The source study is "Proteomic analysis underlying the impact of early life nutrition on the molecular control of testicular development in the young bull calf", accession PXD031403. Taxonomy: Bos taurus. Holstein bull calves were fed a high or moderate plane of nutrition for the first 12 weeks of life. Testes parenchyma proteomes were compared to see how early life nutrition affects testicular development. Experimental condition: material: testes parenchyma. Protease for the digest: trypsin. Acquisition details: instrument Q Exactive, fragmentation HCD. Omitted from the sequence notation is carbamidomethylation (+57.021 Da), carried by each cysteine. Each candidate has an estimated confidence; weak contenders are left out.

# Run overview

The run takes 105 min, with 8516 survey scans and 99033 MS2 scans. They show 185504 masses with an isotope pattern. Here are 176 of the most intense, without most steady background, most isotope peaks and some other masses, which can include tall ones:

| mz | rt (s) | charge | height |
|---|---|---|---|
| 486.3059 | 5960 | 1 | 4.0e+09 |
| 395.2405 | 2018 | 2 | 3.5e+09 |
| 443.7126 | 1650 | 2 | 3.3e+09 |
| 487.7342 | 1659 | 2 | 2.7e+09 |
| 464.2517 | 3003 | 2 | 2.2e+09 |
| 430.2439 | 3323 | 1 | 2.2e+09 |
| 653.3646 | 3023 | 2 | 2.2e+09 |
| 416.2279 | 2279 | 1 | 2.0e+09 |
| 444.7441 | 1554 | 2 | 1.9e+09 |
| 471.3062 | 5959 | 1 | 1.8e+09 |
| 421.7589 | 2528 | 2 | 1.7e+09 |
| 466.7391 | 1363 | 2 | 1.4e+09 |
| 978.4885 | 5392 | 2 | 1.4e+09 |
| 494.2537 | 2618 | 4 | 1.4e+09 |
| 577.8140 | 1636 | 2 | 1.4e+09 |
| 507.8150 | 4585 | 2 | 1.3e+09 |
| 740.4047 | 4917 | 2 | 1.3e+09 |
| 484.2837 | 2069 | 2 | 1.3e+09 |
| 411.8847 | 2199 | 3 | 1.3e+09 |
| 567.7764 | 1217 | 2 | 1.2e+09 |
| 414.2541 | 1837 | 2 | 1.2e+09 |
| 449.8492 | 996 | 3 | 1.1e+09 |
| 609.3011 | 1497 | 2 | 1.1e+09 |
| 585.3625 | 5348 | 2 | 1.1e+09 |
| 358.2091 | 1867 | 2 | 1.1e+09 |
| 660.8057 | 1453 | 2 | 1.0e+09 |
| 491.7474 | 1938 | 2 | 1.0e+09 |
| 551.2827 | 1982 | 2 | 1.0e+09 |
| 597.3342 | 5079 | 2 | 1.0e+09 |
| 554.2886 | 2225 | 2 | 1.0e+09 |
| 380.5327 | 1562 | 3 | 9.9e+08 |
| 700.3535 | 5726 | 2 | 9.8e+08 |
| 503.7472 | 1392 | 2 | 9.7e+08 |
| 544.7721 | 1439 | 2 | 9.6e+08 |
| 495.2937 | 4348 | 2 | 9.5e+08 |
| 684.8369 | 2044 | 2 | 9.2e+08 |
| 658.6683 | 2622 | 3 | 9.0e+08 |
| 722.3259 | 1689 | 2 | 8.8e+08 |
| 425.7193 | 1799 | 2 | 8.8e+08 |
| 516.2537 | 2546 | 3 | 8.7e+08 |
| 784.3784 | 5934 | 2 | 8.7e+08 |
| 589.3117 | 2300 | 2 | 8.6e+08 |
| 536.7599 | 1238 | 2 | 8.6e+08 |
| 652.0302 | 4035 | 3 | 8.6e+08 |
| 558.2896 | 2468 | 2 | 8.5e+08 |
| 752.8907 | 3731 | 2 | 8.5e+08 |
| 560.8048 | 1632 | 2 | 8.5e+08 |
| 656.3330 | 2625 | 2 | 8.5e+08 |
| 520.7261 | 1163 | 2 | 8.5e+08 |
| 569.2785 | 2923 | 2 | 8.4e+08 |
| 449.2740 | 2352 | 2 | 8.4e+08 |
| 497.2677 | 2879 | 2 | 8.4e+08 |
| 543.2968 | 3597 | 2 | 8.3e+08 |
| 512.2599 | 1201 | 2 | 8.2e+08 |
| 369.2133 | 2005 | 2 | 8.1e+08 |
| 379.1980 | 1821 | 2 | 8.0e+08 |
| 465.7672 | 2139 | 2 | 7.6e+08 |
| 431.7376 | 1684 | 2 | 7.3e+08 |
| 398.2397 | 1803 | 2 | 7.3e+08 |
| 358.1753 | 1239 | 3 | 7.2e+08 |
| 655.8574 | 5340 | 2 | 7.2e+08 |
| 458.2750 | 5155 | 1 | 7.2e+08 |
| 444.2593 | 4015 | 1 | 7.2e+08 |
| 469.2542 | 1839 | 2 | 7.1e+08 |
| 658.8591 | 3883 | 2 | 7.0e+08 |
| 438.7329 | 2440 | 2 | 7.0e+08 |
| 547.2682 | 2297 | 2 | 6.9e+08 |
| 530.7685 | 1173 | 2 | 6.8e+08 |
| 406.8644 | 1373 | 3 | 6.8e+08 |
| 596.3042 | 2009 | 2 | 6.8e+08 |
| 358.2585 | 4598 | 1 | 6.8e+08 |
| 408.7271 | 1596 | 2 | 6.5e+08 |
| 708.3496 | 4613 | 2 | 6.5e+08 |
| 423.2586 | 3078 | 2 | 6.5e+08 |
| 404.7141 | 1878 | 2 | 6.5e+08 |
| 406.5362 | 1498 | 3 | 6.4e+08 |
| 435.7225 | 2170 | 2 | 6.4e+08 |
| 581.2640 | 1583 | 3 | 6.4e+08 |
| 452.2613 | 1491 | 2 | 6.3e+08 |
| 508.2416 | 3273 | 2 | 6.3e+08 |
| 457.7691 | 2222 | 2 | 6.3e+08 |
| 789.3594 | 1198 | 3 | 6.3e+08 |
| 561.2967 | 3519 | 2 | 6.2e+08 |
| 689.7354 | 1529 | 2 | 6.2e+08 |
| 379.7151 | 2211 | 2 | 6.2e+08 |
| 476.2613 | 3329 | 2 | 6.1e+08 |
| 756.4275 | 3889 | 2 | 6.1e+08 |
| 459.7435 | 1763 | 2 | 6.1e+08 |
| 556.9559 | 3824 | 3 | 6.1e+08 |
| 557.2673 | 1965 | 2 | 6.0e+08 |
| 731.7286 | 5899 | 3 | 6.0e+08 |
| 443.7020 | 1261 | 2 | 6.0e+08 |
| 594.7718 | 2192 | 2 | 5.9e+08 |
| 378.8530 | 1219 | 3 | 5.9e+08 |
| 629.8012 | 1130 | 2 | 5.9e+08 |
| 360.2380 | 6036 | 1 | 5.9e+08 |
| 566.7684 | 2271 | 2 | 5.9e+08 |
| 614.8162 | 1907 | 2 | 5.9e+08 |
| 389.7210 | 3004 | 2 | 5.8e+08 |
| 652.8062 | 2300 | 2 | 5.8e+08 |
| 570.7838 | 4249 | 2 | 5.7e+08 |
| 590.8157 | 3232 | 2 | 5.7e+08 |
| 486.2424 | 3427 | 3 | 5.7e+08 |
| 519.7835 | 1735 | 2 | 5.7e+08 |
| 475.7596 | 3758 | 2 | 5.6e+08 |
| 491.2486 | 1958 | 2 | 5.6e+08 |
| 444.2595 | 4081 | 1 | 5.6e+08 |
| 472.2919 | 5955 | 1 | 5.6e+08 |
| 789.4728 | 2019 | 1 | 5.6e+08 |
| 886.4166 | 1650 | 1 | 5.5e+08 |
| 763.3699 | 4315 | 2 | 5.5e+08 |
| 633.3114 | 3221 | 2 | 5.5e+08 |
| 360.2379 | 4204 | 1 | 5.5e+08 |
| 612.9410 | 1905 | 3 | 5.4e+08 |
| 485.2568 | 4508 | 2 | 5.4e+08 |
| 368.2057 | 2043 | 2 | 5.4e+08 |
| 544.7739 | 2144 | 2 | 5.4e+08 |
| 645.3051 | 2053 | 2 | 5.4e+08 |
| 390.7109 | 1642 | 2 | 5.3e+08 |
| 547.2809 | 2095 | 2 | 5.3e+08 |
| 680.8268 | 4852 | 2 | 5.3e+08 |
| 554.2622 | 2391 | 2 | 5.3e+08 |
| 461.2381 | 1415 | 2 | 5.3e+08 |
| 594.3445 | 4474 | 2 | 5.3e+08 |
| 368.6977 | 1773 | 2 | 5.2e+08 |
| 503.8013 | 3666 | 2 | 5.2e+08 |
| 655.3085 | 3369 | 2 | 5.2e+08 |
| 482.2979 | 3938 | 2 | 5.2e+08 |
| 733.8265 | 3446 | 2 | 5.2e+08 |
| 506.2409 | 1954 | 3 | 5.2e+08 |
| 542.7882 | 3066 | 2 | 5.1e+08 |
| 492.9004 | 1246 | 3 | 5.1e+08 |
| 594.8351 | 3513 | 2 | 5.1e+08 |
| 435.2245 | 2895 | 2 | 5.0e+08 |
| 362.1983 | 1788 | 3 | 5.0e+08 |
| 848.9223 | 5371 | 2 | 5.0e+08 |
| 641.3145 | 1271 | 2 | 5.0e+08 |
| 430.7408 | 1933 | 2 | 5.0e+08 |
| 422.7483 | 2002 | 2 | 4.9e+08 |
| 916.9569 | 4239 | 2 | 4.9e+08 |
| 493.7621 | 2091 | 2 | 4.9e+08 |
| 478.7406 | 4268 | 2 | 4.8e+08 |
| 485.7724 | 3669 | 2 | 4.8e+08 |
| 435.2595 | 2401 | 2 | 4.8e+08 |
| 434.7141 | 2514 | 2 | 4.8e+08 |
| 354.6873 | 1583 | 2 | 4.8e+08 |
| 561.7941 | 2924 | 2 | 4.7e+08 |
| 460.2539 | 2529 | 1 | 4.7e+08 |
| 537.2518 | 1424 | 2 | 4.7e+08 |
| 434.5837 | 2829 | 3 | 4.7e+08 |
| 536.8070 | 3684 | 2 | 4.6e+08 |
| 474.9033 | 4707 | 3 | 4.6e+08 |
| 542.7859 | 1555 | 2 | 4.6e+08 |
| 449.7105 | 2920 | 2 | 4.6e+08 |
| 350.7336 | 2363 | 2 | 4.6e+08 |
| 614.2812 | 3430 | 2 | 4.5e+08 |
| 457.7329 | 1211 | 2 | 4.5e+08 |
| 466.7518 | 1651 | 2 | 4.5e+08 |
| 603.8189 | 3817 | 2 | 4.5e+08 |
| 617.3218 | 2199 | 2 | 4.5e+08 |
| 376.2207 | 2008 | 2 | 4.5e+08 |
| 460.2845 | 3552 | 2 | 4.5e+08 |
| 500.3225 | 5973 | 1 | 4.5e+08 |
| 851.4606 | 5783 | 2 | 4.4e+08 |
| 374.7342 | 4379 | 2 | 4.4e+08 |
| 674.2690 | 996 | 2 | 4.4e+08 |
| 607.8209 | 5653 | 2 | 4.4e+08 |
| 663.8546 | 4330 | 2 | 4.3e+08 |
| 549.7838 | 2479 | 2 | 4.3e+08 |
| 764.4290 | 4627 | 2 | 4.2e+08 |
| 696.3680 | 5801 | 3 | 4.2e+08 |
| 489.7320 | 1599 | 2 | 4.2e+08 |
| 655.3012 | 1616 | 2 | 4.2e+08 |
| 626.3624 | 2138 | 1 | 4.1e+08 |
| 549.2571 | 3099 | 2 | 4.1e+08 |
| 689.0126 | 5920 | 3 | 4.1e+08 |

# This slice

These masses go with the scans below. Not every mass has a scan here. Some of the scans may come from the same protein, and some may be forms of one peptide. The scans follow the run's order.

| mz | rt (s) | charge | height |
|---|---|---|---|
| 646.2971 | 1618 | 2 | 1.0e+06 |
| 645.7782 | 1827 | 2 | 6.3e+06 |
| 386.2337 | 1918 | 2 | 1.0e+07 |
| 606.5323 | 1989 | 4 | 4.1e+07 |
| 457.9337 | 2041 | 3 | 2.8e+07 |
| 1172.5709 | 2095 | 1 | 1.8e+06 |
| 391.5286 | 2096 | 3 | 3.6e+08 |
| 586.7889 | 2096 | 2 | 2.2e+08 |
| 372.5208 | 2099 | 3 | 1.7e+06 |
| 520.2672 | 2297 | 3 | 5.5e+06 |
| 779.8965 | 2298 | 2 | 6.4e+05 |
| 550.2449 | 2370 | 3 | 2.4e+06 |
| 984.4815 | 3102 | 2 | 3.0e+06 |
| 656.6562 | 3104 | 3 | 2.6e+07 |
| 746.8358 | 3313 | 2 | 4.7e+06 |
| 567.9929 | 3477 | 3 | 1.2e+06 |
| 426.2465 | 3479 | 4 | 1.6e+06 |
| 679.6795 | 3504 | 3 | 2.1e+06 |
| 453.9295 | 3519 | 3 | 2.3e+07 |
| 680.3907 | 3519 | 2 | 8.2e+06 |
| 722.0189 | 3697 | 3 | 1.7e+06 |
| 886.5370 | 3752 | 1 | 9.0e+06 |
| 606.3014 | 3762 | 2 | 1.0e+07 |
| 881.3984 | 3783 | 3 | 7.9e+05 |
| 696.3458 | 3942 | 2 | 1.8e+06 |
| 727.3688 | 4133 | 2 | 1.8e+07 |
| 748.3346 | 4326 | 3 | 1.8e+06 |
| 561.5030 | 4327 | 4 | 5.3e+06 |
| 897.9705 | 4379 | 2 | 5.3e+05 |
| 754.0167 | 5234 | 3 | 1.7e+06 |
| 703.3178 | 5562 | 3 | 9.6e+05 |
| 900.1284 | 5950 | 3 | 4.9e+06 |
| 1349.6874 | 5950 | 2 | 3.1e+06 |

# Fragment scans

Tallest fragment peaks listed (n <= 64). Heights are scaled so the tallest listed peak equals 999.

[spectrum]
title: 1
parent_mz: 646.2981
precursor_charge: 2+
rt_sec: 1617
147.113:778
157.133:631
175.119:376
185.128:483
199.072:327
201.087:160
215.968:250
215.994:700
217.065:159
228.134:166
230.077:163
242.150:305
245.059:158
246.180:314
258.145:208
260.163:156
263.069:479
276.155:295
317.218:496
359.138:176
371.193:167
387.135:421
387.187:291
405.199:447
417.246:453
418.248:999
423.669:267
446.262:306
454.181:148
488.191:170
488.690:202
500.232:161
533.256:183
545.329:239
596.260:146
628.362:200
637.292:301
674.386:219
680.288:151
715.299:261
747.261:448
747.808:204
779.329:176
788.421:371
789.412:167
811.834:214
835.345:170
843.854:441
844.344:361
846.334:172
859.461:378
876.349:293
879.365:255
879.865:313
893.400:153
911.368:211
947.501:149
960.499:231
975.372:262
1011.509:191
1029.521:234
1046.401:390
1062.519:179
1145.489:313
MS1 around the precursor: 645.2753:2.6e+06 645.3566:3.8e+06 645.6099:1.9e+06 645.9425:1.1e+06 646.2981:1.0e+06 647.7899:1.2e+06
Peptide call: M(ox)DS(-h2o)TANEVEAVK
Certainty: 0.85
Runners-up: M(ox)DST(-h2o)ANEVEAVK (prob. 0.05)
From: Protein disulfide-isomerase (P4HB, P05307)
Fragment assignments (top candidate): 147.113 (y1), 246.180 (y2), 317.218 (y3), 446.262 (y4), 545.329 (y5), 788.421 (y7), 859.461 (y8), 960.499 (y9), 1029.521 (y10), 263.069 (b2), 747.261 (b7), 846.334 (b8), 975.372 (b9), 1046.401 (b10), 1145.489 (b11), 1011.509 (y10-H2O), 199.072 (b2-CH4SO), 245.059 (b2-H2O), 911.368 (b9-CH4SO), 637.292 (p-H2O++)

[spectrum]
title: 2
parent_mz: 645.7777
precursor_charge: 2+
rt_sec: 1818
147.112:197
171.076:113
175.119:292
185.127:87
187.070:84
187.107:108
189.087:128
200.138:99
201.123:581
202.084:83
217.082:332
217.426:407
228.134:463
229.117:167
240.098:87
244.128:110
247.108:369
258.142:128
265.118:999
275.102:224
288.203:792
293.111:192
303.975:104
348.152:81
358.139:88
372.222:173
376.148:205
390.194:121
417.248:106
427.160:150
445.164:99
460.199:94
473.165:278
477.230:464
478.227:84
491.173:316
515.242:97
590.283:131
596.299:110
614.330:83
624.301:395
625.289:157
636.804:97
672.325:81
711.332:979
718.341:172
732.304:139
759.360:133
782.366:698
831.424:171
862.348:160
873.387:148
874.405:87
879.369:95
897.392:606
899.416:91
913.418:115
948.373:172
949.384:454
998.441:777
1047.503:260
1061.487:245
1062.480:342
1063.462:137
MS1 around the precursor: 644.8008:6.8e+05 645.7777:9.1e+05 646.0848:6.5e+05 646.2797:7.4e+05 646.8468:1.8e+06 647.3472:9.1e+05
Peptide call: EYTDASFSNQ(deam)K
Certainty: 0.85
Runners-up: EYTDASFSN(deam)QK (prob. 0.15)
From: ferroxidase (CP, A0A3Q1NJB1)
Fragment assignments (top candidate): 147.112 (y1), 390.194 (y3), 477.230 (y4), 624.301 (y5), 711.332 (y6), 782.366 (y7), 897.392 (y8), 998.441 (y9), 293.111 (b2), 258.142 (y2-H2O), 460.199 (y4-NH3), 879.369 (y8-H2O), 275.102 (b2-H2O), 376.148 (b3-H2O), 491.173 (b4-H2O), 265.118 (a2), 187.070 (internal DA), 189.087 (internal TD-CO), 217.082 (internal TD)

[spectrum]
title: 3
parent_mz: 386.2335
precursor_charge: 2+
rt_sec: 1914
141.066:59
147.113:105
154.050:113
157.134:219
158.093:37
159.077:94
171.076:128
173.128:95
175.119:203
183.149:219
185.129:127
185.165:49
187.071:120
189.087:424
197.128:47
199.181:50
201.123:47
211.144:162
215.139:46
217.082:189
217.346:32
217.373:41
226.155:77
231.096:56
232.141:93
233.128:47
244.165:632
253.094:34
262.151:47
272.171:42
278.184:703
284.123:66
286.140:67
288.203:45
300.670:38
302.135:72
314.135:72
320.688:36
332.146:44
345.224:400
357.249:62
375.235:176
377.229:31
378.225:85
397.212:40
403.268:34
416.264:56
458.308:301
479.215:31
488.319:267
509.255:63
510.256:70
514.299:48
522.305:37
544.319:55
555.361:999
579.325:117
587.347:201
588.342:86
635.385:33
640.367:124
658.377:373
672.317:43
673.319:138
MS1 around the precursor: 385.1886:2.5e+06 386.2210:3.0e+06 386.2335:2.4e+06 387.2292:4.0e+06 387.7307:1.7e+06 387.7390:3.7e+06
Peptide call: IATEIPK
Certainty: 0.99
Runners-up: nothing close
From: Protein O-glucosyltransferase 2 (POGLUT2, A0AAA9SME9)
Fragment assignments: 147.113 (y1), 244.165 (y2), 357.249 (y3), 658.377 (y6), 185.129 (b2), 226.155 (y2-H2O), 640.367 (y6-H2O), 320.688 (y6-H2O++), 397.212 (b4-H2O), 157.134 (a2), 377.229 (p-H2O++), 284.123 (internal ATE-H2O), 302.135 (internal ATE)

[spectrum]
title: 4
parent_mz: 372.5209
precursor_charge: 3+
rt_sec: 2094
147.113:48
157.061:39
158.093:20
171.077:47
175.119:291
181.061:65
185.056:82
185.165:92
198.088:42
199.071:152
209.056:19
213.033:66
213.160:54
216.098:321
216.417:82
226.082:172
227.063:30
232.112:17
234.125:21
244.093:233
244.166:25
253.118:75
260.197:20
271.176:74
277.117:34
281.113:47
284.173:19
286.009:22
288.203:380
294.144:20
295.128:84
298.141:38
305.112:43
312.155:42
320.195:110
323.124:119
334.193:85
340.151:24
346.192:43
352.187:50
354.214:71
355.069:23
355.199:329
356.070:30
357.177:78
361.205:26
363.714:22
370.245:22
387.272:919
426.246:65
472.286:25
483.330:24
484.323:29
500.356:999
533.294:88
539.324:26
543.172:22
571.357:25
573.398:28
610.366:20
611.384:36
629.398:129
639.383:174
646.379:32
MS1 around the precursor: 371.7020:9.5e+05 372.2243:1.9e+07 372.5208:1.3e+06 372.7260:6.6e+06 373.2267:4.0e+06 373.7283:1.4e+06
Peptide call: NFDEALAAHK
Certainty: 0.55
Runners-up: something else (prob. 0.45)
From: Protein disulfide-isomerase (P4HB, P05307), if the peptide is right
Fragment assignments: 147.113 (y1), 284.173 (y2), 426.246 (y4), 539.324 (y5), 610.366 (y6), 361.205 (y7-H2O++), 234.125 (a2)

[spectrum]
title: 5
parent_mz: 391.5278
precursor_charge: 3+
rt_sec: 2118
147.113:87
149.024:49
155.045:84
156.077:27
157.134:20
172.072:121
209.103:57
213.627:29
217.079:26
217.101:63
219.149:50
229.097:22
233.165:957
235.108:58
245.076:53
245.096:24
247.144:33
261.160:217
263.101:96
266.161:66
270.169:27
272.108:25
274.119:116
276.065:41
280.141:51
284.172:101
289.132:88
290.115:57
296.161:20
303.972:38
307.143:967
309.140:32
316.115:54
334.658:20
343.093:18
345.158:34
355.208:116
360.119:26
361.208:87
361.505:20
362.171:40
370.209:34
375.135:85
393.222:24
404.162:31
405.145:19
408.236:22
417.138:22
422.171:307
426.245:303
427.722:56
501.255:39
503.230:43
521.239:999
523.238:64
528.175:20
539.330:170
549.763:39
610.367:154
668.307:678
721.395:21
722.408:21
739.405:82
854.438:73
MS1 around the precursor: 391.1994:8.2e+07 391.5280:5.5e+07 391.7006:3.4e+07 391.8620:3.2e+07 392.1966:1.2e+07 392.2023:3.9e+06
Peptide call: GNFDEALAAHK
Certainty: 0.99
Runners-up: nothing close
From: Protein disulfide-isomerase (P4HB, P05307)
Fragment assignments: 147.113 (y1), 284.172 (y2), 355.208 (y3), 426.245 (y4), 213.627 (y4++), 539.330 (y5), 270.169 (y5++), 610.367 (y6), 739.405 (y7), 370.209 (y7++), 854.438 (y8), 427.722 (y8++), 501.255 (y9++), 172.072 (b2), 266.161 (y2-H2O), 408.236 (y4-H2O), 721.395 (y7-H2O), 361.208 (y7-H2O++), 549.763 (y10-NH3++), 155.045 (b2-NH3), 417.138 (b4-NH3), 280.141 (internal AAH), 316.115 (internal DEA), 393.222 (internal LAAH)

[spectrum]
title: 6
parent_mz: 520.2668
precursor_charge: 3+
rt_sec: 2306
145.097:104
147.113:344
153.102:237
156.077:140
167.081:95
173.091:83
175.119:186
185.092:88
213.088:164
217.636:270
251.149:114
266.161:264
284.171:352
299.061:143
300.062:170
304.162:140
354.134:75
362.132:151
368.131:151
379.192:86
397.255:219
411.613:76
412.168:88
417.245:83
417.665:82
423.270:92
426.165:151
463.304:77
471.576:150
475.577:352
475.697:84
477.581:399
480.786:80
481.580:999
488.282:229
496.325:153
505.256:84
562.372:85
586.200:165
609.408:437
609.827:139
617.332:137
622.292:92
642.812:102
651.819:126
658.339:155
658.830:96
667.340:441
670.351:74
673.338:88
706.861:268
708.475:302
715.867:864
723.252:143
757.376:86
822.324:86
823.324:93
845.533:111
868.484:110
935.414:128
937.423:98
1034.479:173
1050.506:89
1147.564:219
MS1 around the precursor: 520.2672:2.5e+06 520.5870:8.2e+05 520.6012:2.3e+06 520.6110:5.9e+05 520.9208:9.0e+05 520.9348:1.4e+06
Peptide call: GAPDEEDHVLVLHK
Certainty: 0.99
Runners-up: nothing close
From: Protein disulfide-isomerase (P4HB, P05307)
Fragment assignments: 147.113 (y1), 284.171 (y2), 397.255 (y3), 496.325 (y4), 609.408 (y5), 708.475 (y6), 845.533 (y7), 423.270 (y7++), 480.786 (y8++), 609.827 (y10++), 667.340 (y11++), 715.867 (y12++), 477.581 (y12+++), 426.165 (b8++), 475.697 (b9++), 266.161 (y2-H2O), 658.339 (y11-H2O++), 658.830 (y11-NH3++), 706.861 (y12-H2O++), 463.304 (internal LVLH), 586.200 (internal PDEED), 723.252 (internal PDEEDH)

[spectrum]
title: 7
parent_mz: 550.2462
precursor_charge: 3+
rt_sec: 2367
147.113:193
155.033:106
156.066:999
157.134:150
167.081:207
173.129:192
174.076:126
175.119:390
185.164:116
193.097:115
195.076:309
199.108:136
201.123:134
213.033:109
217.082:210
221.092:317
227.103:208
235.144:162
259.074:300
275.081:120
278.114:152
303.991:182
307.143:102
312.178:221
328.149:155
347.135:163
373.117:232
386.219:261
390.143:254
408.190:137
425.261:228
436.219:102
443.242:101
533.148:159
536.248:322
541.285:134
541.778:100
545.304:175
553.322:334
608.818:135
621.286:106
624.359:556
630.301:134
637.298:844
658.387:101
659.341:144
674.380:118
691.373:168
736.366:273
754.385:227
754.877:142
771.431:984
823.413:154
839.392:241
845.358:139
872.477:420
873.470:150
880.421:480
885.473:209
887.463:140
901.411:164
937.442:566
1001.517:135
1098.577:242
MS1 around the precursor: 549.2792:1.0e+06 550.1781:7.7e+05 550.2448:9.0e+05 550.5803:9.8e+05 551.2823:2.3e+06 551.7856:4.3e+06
Peptide call: EM(ox)NCPETFAQIHR
Certainty: 0.99
Runners-up: nothing close
From: Protein O-glucosyltransferase 2 (POGLUT2, A0AAA9SME9)
Fragment assignments: 175.119 (y1), 312.178 (y2), 425.261 (y3), 553.322 (y4), 624.359 (y5), 771.431 (y6), 386.219 (y6++), 872.477 (y7), 1001.517 (y8), 1098.577 (y9), 541.285 (y9-NH3++), 621.286 (y10-NH3++), 259.074 (b2-H2O), 373.117 (b3-H2O), 533.148 (b4-H2O), 328.149 (internal PET)

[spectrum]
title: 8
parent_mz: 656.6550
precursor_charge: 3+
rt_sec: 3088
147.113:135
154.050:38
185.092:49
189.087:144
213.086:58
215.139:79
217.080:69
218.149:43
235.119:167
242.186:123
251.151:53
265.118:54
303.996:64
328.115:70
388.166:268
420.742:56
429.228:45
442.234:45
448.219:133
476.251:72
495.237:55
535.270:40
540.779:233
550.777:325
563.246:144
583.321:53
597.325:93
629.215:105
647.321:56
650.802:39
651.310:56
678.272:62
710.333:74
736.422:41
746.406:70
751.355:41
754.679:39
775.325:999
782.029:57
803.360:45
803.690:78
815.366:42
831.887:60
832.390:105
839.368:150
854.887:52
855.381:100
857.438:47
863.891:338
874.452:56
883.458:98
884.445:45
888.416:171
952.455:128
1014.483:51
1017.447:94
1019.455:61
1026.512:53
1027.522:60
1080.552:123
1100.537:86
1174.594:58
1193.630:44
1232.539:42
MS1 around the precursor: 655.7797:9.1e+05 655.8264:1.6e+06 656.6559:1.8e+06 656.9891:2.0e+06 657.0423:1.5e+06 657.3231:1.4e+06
Peptide call: IKPHLM(ox)SQELPDDWDK
Certainty: 0.99
Runners-up: nothing close
From: Protein disulfide-isomerase (P4HB, P05307)
Fragment assignments: 147.113 (y1), 448.219 (y3), 563.246 (y4), 678.272 (y5), 775.325 (y6), 388.166 (y6++), 888.416 (y7), 1017.447 (y8), 1232.539 (y10), 815.366 (y13++), 863.891 (y14++), 242.186 (b2), 736.422 (b6), 1080.552 (b9), 540.779 (b9++), 1193.630 (b10), 597.325 (b10++), 831.887 (y14-CH4SO++), 854.887 (y14-H2O++), 855.381 (y14-NH3++), 185.092 (internal PD-CO), 213.086 (internal PD), 235.119 (internal PH), 251.151 (internal HL), 328.115 (internal PDD), 495.237 (internal PHLM(ox)), 710.333 (internal PHLM(ox)SQ), 832.390 (y14-CH4SO++ 13C)

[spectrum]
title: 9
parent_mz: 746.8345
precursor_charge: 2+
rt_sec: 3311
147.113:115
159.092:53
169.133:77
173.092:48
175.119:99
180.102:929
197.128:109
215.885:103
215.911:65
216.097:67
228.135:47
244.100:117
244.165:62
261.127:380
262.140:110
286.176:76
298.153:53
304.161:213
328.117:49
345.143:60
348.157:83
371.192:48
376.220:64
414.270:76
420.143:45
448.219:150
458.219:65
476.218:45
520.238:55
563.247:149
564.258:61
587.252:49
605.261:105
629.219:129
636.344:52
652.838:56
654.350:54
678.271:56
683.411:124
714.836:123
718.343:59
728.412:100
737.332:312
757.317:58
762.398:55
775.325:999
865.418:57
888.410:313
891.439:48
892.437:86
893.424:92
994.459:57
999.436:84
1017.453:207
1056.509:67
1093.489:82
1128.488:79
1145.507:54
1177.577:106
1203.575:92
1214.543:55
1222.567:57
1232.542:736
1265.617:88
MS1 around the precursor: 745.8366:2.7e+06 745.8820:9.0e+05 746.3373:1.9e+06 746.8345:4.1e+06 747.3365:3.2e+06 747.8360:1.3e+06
Relative to scan 8, this peptide measures about 475.29 Da lighter. Recurring here: that scan's y1, y3, y4, y5, y6, y7, y8 and y10. Shifted by that mass: scan 8's b6 to 261.127 (b2 here), b9 to 605.261 (b5 here), b10 to 718.343 (b6 here).
Peptide call: LM(ox)SQELPDDWDK
Certainty: 0.99
Runners-up: nothing close
From: Protein disulfide-isomerase (P4HB, P05307)
Fragment assignments: 147.113 (y1), 262.140 (y2), 448.219 (y3), 563.247 (y4), 678.271 (y5), 775.325 (y6), 888.410 (y7), 1017.453 (y8), 1145.507 (y9), 1232.542 (y10), 261.127 (b2), 348.157 (b3), 476.218 (b4), 605.261 (b5), 718.343 (b6), 757.317 (y6-H2O), 999.436 (y8-H2O), 1128.488 (y9-NH3), 564.258 (y9-H2O++), 1214.543 (y10-H2O), 197.128 (b2-CH4SO), 587.252 (b5-H2O), 654.350 (b6-CH4SO), 714.836 (p-CH4SO++), 216.097 (internal SQ), 345.143 (internal SQE), 371.192 (internal QEL), 629.219 (internal PDDWD), 159.092 (imm(W))

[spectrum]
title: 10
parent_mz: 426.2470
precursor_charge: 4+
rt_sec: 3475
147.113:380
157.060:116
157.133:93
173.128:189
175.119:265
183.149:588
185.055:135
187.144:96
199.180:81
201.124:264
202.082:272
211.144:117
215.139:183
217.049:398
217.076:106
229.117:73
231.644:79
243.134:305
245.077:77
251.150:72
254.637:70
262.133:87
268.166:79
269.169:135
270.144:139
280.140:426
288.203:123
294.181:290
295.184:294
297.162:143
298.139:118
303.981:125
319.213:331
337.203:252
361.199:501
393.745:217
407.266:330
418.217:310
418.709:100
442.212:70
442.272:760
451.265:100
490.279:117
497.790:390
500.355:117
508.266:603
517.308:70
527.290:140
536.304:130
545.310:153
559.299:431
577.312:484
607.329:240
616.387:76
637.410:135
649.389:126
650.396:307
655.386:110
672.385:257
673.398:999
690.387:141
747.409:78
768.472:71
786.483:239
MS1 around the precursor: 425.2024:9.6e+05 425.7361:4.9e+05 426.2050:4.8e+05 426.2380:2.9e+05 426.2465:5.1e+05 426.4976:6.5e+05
Peptide call: AAHPLSIEPIGVRVDK
Certainty: 0.99
Runners-up: nothing close
From: ferroxidase (CP, A0A3Q1NJB1)
Fragment assignments: 147.113 (y1), 517.308 (y4), 673.398 (y6), 337.203 (y6++), 786.483 (y7), 393.745 (y7++), 442.272 (y8++), 295.184 (y8+++), 280.140 (b3), 490.279 (b5), 577.312 (b6), 690.387 (b7), 655.386 (y6-H2O), 768.472 (y7-H2O), 497.790 (y9-H2O++), 262.133 (b3-H2O), 559.299 (b6-H2O), 672.385 (b7-H2O), 173.128 (internal LS-CO), 183.149 (internal PL-CO), 201.124 (internal LS), 211.144 (internal PL), 215.139 (internal IE-CO), 243.134 (internal IE), 268.166 (internal PIG)

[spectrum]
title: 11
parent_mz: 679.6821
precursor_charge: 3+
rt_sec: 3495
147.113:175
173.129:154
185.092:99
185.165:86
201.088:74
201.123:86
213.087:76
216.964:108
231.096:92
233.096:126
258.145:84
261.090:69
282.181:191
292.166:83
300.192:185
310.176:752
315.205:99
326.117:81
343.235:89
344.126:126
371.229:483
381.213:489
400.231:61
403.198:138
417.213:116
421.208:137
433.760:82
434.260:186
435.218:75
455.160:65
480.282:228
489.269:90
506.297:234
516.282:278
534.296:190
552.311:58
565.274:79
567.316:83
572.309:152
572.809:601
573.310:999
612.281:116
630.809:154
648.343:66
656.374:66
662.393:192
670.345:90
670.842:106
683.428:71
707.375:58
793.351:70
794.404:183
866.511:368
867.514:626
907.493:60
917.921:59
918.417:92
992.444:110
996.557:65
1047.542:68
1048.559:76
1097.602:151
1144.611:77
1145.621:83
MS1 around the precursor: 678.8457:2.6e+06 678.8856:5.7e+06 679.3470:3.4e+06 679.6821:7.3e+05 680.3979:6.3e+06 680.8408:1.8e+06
Peptide call: ELHHLQEQNLSNAFLDK isolated at M+1
Certainty: 0.55
Runners-up: something else (prob. 0.45)
From: ferroxidase (CP, A0A3Q1NJB1), if the peptide is right
Fragment assignments: 147.113 (y1), 707.375 (y6), 794.404 (y7), 907.493 (y8), 565.274 (b9++), 630.809 (y11-H2O++), 435.218 (b7-H2O++)

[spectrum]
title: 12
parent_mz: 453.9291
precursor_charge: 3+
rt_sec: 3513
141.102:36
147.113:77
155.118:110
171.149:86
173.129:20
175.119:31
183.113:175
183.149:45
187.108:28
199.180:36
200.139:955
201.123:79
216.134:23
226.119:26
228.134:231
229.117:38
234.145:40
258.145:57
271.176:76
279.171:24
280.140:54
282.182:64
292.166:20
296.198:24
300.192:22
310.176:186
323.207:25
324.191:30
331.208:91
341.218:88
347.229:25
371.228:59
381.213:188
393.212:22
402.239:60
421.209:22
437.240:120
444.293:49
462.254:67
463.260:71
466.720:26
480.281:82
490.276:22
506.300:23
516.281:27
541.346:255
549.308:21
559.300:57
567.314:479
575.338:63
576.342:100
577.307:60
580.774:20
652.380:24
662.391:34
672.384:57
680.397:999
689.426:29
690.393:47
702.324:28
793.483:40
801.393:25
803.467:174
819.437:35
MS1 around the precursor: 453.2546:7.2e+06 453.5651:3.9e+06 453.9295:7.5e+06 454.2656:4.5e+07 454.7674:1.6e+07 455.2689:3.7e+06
Against scan 10, this peptide measures about 342.19 Da lighter. Shared peaks include that scan's b3, b5, b6 and b7. Moved by the same mass, divided by the ion's charge: scan 10's y4 to 175.119 (y1 here), y6 to 331.208 (y3 here), y7 to 444.293 (y4 here), y8++ to 271.176 (y5++ here).
Peptide call: AAHPLSIEPIGVR
Certainty: 0.90
Runners-up: nothing close
From: ferroxidase (CP, A0A3Q1NJB1)
Fragment assignments: 175.119 (y1), 331.208 (y3), 444.293 (y4), 541.346 (y5), 271.176 (y5++), 280.140 (b3), 490.276 (b5), 577.307 (b6), 690.393 (b7), 819.437 (b8), 652.380 (y6-H2O), 559.300 (b6-H2O), 672.384 (b7-H2O)

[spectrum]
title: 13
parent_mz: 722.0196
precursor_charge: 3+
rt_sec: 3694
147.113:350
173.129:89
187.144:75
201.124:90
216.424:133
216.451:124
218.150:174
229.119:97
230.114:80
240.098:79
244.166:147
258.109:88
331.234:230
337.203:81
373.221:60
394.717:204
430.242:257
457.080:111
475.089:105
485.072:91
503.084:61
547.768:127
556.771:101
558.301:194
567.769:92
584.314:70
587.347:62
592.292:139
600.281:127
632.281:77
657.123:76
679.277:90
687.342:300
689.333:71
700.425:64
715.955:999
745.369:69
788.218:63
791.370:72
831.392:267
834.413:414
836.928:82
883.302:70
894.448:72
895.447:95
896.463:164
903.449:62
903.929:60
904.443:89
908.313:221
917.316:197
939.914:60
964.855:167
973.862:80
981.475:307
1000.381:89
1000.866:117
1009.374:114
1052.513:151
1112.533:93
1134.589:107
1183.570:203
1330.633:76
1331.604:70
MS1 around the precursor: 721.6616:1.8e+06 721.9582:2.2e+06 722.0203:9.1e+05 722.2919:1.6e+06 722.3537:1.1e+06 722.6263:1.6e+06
Peptide call: ENLRAPGSASEAFFEQGPTR
Certainty: 0.99
Runners-up: nothing close
From: ferroxidase (CP, A0A3Q1NJB1)
Fragment assignments: 373.221 (y3), 430.242 (y4), 558.301 (y5), 687.342 (y6), 834.413 (y7), 981.475 (y8), 1052.513 (y9), 904.443 (y17++), 584.314 (b5), 896.463 (b9), 1112.533 (b11), 556.771 (b11++), 1183.570 (b12), 592.292 (b12++), 1330.633 (b13), 895.447 (y17-H2O++), 547.768 (b11-H2O++)

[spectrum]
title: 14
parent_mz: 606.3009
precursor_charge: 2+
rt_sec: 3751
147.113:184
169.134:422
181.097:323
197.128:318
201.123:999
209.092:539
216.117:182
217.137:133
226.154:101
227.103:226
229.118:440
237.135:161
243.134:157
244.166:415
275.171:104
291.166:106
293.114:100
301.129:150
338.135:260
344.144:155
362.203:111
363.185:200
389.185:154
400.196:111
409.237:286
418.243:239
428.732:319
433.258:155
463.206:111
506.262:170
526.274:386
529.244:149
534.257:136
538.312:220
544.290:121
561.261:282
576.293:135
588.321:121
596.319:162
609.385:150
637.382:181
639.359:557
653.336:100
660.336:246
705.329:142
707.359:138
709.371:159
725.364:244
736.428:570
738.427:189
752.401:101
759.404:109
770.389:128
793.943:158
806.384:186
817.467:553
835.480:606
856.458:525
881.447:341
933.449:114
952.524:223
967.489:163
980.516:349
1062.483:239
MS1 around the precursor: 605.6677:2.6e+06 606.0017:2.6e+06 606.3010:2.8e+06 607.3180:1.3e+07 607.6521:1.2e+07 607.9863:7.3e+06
Peptide call: EPEPVVHYEI
Certainty: 0.99
Runners-up: nothing close
From: NADH dehydrogenase [ubiquinone] 1 beta subcomplex subunit 8, mitochondrial (NDUFB8, Q02372)
Fragment assignments: 660.336 (y5), 759.404 (y6), 856.458 (y7), 428.732 (y7++), 227.103 (b2), 243.134 (y2-H2O), 967.489 (y8-H2O), 209.092 (b2-H2O), 338.135 (b3-H2O), 534.257 (b5-H2O), 770.389 (b7-H2O), 933.449 (b8-H2O), 1062.483 (b9-H2O), 400.196 (internal VHY), 433.258 (internal PVVH), 529.244 (internal VHYE), 596.319 (internal PVVHY), 725.364 (internal PVVHYE)
Likely also present: DLDPARVNVPVIGGHAGK (3+, m/z 605.67): 147.113 (y1), 229.118 (b2), 275.171 (y3), 344.144 (b3), 526.274 (y6), 639.359 (y7), 738.427 (y8), 835.480 (y9), 881.447 (b8), 980.516 (b9)

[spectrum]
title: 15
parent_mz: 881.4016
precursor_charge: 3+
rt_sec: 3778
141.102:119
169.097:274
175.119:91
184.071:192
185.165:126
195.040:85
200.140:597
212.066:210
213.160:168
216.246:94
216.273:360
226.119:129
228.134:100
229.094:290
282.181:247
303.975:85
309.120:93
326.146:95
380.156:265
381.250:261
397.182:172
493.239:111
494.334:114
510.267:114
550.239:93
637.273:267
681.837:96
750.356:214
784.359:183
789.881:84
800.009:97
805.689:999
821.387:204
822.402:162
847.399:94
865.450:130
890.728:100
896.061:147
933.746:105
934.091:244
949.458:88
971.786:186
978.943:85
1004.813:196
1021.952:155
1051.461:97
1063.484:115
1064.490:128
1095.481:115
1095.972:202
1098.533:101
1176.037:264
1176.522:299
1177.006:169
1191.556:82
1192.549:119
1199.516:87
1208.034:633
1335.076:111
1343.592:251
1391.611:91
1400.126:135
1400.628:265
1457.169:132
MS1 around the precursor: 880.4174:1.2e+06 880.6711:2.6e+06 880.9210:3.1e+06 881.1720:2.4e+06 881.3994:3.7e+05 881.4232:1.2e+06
Peptide call: NIPQM(ox)SFDDTDREPDQTFSLNR
Certainty: 0.90
Runners-up: nothing close
From: PITH domain-containing protein 1 (PITHD1, A5PK88)
Fragment assignments: 175.119 (y1), 865.450 (y7), 681.837 (y11++), 789.881 (y13++), 847.399 (y14++), 1021.952 (y17++), 1095.481 (y18++), 1208.034 (y20++), 805.689 (y20+++), 228.134 (b2), 1176.037 (y20-CH4SO++), 1199.516 (y20-NH3++), 200.140 (a2)
Likely also present: NNPAIVIIGNNGQIHYDHQNDGANQALSSCQR (4+, m/z 880.42): 229.094 (b2), 326.146 (b3), 397.182 (b4), 510.267 (b5), 550.239 (y4), 637.273 (y5), 750.356 (y6), 949.458 (y8), 1191.556 (y11)

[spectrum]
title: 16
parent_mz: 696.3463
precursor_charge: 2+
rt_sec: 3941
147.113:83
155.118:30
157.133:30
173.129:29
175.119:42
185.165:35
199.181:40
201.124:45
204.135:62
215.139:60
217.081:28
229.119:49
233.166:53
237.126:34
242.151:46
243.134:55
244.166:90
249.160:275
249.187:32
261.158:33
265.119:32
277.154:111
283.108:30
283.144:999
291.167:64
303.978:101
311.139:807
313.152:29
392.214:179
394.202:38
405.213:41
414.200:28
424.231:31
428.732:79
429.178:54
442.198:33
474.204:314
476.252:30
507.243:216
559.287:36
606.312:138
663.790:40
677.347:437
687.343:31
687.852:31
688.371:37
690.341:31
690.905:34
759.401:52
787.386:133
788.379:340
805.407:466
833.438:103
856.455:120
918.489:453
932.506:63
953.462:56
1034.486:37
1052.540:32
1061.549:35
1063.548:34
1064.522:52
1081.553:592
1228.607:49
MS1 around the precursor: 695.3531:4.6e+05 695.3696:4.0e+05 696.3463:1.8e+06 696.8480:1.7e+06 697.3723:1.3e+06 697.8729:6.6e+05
Peptide call: YFYIQAVDTSGK
Certainty: 0.99
Runners-up: nothing close
From: Protein O-glucosyltransferase 2 (POGLUT2, A0AAA9SME9)
Fragment assignments: 147.113 (y1), 204.135 (y2), 291.167 (y3), 392.214 (y4), 507.243 (y5), 606.312 (y6), 677.347 (y7), 805.407 (y8), 918.489 (y9), 1081.553 (y10), 311.139 (b2), 474.204 (b3), 788.379 (y8-NH3), 394.202 (y8-H2O++), 1063.548 (y10-H2O), 1064.522 (y10-NH3), 283.144 (a2), 687.343 (p-H2O++), 217.081 (internal DT), 242.151 (internal IQ), 249.160 (internal YI-CO), 277.154 (internal YI), 405.213 (internal YIQ), 414.200 (internal QAVD), 476.252 (internal YIQA)

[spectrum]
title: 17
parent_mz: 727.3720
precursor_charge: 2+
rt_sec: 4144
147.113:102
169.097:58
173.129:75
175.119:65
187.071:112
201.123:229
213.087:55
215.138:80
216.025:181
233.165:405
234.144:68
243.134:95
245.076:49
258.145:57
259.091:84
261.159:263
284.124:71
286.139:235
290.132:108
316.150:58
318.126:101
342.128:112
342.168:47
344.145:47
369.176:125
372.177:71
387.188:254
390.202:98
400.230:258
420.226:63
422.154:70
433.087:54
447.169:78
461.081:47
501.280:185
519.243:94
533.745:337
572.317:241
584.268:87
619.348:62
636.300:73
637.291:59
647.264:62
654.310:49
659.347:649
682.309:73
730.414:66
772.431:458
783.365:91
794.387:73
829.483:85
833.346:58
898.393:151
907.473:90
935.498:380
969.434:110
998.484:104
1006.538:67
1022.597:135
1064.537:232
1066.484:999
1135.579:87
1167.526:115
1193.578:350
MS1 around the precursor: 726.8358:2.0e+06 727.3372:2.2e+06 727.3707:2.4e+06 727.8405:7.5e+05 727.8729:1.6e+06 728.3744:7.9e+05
Peptide call: FLEEYLSATPQR
Certainty: 0.99
Runners-up: nothing close
From: Dolichyl-diphosphooligosaccharide--protein glycosyltransferase subunit DAD1 (DAD1, Q5E9C2)
Fragment assignments: 175.119 (y1), 400.230 (y3), 501.280 (y4), 572.317 (y5), 659.347 (y6), 772.431 (y7), 935.498 (y8), 1064.537 (y9), 1193.578 (y10), 261.159 (b2), 390.202 (b3), 519.243 (b4), 682.309 (b5), 233.165 (a2), 654.310 (a5), 372.177 (internal LEE), 422.154 (internal EEY)

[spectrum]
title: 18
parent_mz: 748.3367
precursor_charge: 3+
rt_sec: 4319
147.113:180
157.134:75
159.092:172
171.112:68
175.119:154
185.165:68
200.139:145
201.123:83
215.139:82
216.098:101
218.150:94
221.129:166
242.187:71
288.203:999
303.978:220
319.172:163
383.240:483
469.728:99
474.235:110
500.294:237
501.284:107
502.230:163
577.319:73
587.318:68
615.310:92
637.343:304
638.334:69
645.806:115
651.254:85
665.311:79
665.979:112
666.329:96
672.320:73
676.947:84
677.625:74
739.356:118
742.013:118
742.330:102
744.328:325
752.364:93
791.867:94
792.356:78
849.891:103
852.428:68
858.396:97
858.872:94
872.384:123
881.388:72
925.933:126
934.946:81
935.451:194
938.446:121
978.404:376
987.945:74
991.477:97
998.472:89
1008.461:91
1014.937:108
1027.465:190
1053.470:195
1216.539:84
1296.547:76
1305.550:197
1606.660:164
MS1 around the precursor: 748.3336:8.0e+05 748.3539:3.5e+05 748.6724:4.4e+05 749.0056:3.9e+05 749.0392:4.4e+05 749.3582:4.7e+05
Peptide call: SQQERDPWYDWDHPDLR
Certainty: 0.99
Runners-up: nothing close
From: NADH dehydrogenase [ubiquinone] 1 beta subcomplex subunit 8, mitochondrial (NDUFB8, Q02372)
Fragment assignments: 175.119 (y1), 288.203 (y2), 637.343 (y5), 319.172 (y5++), 752.364 (y6), 938.446 (y7), 469.728 (y7++), 1053.470 (y8), 1216.539 (y9), 216.098 (b2), 744.328 (b6), 1027.465 (b8), 1305.550 (b10), 1606.660 (b12), 978.404 (b15++), 742.330 (p-H2O+++), 651.254 (internal WYDW), 159.092 (imm(W))

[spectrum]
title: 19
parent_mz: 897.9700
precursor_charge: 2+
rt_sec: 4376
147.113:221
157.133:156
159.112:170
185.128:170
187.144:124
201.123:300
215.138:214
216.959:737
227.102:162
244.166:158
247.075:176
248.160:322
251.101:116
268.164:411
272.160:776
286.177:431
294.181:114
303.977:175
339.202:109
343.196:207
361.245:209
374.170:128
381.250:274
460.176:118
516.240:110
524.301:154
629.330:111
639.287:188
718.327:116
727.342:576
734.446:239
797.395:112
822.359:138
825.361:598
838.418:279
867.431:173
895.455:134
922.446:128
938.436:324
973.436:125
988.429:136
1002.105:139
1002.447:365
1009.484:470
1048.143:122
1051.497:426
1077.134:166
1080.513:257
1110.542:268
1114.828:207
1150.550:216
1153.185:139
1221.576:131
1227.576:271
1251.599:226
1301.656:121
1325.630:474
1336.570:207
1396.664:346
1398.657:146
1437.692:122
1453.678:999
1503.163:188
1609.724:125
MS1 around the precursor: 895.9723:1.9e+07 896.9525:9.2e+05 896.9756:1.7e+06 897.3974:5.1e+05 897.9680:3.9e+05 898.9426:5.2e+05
Peptide call: AITIASQTN(deam)CPLYITK
Certainty: 0.95
Runners-up: nothing close
From: DPYSL3 protein (DPYSL3, A7MBI5)
Fragment assignments: 147.113 (y1), 248.160 (y2), 361.245 (y3), 524.301 (y4), 734.446 (y6), 1009.484 (y8), 1110.542 (y9), 1325.630 (y11), 1396.664 (y12), 185.128 (b2), 286.177 (b3), 1221.576 (y10-NH3), 797.395 (y14-NH3++), 268.164 (b3-H2O), 381.250 (b4-H2O), 157.133 (a2), 272.160 (internal IAS)

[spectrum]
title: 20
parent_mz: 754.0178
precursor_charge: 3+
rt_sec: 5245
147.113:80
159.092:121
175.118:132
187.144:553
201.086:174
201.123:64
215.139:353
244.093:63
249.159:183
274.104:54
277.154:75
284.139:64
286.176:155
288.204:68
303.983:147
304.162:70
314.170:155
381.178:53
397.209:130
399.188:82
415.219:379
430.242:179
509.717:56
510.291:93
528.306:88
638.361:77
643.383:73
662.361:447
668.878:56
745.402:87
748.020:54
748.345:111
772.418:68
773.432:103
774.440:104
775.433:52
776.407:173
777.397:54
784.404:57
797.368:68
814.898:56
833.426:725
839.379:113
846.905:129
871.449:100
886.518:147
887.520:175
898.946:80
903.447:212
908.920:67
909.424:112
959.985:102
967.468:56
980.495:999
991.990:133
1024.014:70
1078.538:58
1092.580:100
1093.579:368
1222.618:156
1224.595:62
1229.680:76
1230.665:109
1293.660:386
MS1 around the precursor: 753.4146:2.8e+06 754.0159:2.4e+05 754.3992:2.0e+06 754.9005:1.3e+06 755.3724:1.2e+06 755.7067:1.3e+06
Peptide call: QDSIYYEHFYNELQPWK
Certainty: 0.90
Runners-up: nothing close
From: Protein O-glucosyltransferase 2 (POGLUT2, A0AAA9SME9)
Fragment assignments: 147.113 (y1), 430.242 (y3), 1224.595 (y9), 908.920 (y13++), 244.093 (b2), 509.717 (b8-H2O++), 748.020 (p-H2O+++), 748.345 (p-NH3+++), 159.092 (imm(W)), 909.424 (y13++ 13C)
Likely also present: TIAEIFGNPNYLR (2+, m/z 754.40): 175.118 (y1), 215.139 (b2), 286.176 (b3), 288.204 (y2), 415.219 (b4), 528.306 (b5), 662.361 (y5), 776.407 (y6), 833.426 (y7), 980.495 (y8), 1093.579 (y9), 1222.618 (y10), 1293.660 (y11)

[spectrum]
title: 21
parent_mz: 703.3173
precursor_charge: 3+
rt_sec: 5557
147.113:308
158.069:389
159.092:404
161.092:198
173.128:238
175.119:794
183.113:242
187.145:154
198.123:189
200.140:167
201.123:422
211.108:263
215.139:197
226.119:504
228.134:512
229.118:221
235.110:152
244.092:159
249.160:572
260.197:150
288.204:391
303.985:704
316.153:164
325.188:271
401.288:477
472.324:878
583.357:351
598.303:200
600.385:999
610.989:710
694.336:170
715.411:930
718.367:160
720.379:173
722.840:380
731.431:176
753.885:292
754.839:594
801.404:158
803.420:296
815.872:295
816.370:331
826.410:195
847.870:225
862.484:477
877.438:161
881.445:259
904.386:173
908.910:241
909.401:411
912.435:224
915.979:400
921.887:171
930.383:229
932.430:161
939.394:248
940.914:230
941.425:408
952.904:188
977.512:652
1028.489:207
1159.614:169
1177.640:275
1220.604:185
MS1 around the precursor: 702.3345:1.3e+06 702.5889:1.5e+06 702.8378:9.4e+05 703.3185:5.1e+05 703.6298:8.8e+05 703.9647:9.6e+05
Peptide call: LNWGEPM(ox)HWDLDM(ox)YIR
Certainty: 0.99
Runners-up: nothing close
From: NADH dehydrogenase [ubiquinone] 1 beta subcomplex subunit 8, mitochondrial (NDUFB8, Q02372)
Fragment assignments: 175.119 (y1), 288.204 (y2), 598.303 (y4), 826.410 (y6), 754.839 (y11++), 847.870 (y13++), 940.914 (y14++), 228.134 (b2), 877.438 (y7-CH4SO), 722.840 (y11-CH4SO++), 815.872 (y13-CH4SO++), 908.910 (y14-CH4SO++), 211.108 (b2-NH3), 200.140 (a2), 159.092 (imm(W)), 816.370 (y13-CH4SO++ 13C)

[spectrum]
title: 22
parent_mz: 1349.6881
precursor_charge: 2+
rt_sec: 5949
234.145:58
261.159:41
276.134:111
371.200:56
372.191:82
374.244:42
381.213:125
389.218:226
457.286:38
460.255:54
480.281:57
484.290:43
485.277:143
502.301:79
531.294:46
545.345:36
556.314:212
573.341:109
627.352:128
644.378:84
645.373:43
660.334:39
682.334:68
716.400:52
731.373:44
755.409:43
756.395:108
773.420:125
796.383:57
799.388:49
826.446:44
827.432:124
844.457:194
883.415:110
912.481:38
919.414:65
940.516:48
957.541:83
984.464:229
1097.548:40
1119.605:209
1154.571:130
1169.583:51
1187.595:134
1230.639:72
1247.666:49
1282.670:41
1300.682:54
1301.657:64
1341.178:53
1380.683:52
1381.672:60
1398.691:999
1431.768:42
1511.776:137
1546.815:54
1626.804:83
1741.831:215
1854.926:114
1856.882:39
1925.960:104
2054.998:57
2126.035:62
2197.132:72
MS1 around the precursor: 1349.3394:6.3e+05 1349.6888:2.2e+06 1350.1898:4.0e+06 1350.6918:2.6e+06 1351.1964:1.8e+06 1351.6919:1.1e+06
Peptide call: QFLLAAEAIDDIPFGITSNSDVFSK
Certainty: 0.99
Runners-up: nothing close
From: a variant or close relative of Protein disulfide-isomerase (P4HB, P05307)
Fragment assignments: 234.145 (y2), 381.213 (y3), 480.281 (y4), 682.334 (y6), 796.383 (y7), 883.415 (y8), 984.464 (y9), 1097.548 (y10), 1154.571 (y11), 1398.691 (y13), 1511.776 (y14), 756.395 (y14++), 1626.804 (y15), 1741.831 (y16), 1854.926 (y17), 1925.960 (y18), 2054.998 (y19), 2126.035 (y20), 276.134 (b2), 389.218 (b3), 502.301 (b4), 573.341 (b5), 644.378 (b6), 773.420 (b7), 844.457 (b8), 957.541 (b9), 1187.595 (b11), 1300.682 (b12), 1381.672 (y13-NH3), 372.191 (b3-NH3), 484.290 (b4-H2O), 485.277 (b4-NH3), 556.314 (b5-NH3), 627.352 (b6-NH3), 755.409 (b7-H2O), 826.446 (b8-H2O), 827.432 (b8-NH3), 940.516 (b9-NH3), 1169.583 (b11-H2O), 1282.670 (b12-H2O), 545.345 (a5), 1341.178 (p-NH3++), 261.159 (internal FL), 374.244 (internal FLL)

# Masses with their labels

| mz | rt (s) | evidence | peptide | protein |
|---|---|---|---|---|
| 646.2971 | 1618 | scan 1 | M(ox)DS(-h2o)TANEVEAVK (site uncertain) | P4HB |
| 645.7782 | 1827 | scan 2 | EYTDASFSNQ(deam)K (site uncertain) | ferroxidase (A0A3Q1NJB1) |
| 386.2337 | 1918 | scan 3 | IATEIPK | POGLUT2 |
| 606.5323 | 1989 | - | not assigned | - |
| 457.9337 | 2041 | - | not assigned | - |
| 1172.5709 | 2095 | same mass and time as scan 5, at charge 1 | GNFDEALAAHK | P4HB |
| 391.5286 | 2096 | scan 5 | GNFDEALAAHK | P4HB |
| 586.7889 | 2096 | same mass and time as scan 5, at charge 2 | GNFDEALAAHK | P4HB |
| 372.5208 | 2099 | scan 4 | NFDEALAAHK (uncertain) | P4HB, if the peptide is right |
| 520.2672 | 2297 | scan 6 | GAPDEEDHVLVLHK | P4HB |
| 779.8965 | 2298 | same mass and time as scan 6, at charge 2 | GAPDEEDHVLVLHK | P4HB |
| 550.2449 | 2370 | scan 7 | EM(ox)NCPETFAQIHR | POGLUT2 |
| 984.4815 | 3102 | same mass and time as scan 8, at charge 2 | IKPHLM(ox)SQELPDDWDK | P4HB |
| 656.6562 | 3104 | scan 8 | IKPHLM(ox)SQELPDDWDK | P4HB |
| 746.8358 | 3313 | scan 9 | LM(ox)SQELPDDWDK | P4HB |
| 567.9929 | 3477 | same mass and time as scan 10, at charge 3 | AAHPLSIEPIGVRVDK | ferroxidase (A0A3Q1NJB1) |
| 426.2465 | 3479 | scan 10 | AAHPLSIEPIGVRVDK | ferroxidase (A0A3Q1NJB1) |
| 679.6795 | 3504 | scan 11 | ELHHLQEQNLSNAFLDK isolated at M+1 (uncertain) | ferroxidase (A0A3Q1NJB1), if the peptide is right |
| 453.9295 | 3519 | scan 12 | AAHPLSIEPIGVR | ferroxidase (A0A3Q1NJB1) |
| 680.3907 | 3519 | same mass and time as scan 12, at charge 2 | AAHPLSIEPIGVR | ferroxidase (A0A3Q1NJB1) |
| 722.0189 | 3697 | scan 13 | ENLRAPGSASEAFFEQGPTR | ferroxidase (A0A3Q1NJB1) |
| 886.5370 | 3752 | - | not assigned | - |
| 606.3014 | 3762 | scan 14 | EPEPVVHYEI | NDUFB8 |
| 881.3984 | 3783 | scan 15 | NIPQM(ox)SFDDTDREPDQTFSLNR | PITHD1 |
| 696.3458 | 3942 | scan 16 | YFYIQAVDTSGK | POGLUT2 |
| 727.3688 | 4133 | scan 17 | FLEEYLSATPQR | DAD1 |
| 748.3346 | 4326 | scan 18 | SQQERDPWYDWDHPDLR | NDUFB8 |
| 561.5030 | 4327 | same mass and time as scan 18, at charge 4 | SQQERDPWYDWDHPDLR | NDUFB8 |
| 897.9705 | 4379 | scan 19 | AITIASQTN(deam)CPLYITK | DPYSL3 |
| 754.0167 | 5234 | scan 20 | QDSIYYEHFYNELQPWK | POGLUT2 |
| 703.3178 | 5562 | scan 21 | LNWGEPM(ox)HWDLDM(ox)YIR | NDUFB8 |
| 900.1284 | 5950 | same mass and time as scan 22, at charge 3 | QFLLAAEAIDDIPFGITSNSDVFSK | a variant or close relative of P4HB |
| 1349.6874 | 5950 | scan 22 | QFLLAAEAIDDIPFGITSNSDVFSK | a variant or close relative of P4HB |

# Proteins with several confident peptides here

- Scans 1, 5, 6, 8, 9 and 22: 6 peptides of Protein disulfide-isomerase (P4HB, P05307) or of its close relatives. Scan 4 may belong here too.
- Scans 2, 10, 12 and 13: 4 peptides of ferroxidase (CP, A0A3Q1NJB1). These scans cover residues 395-414, 426-436 and 468-483 of its 1060 residues. Scan 11 may belong here too.
- Scans 3, 7, 16 and 20: 4 peptides of Protein O-glucosyltransferase 2 (POGLUT2, A0AAA9SME9). These scans cover residues 49-60, 150-162, 175-181 and 390-406 of its 550 residues.
- Scans 14, 18 and 21: 3 peptides of NADH dehydrogenase [ubiquinone] 1 beta subcomplex subunit 8, mitochondrial (NDUFB8, Q02372). These scans cover residues 82-114 and 177-186 of its 186 residues.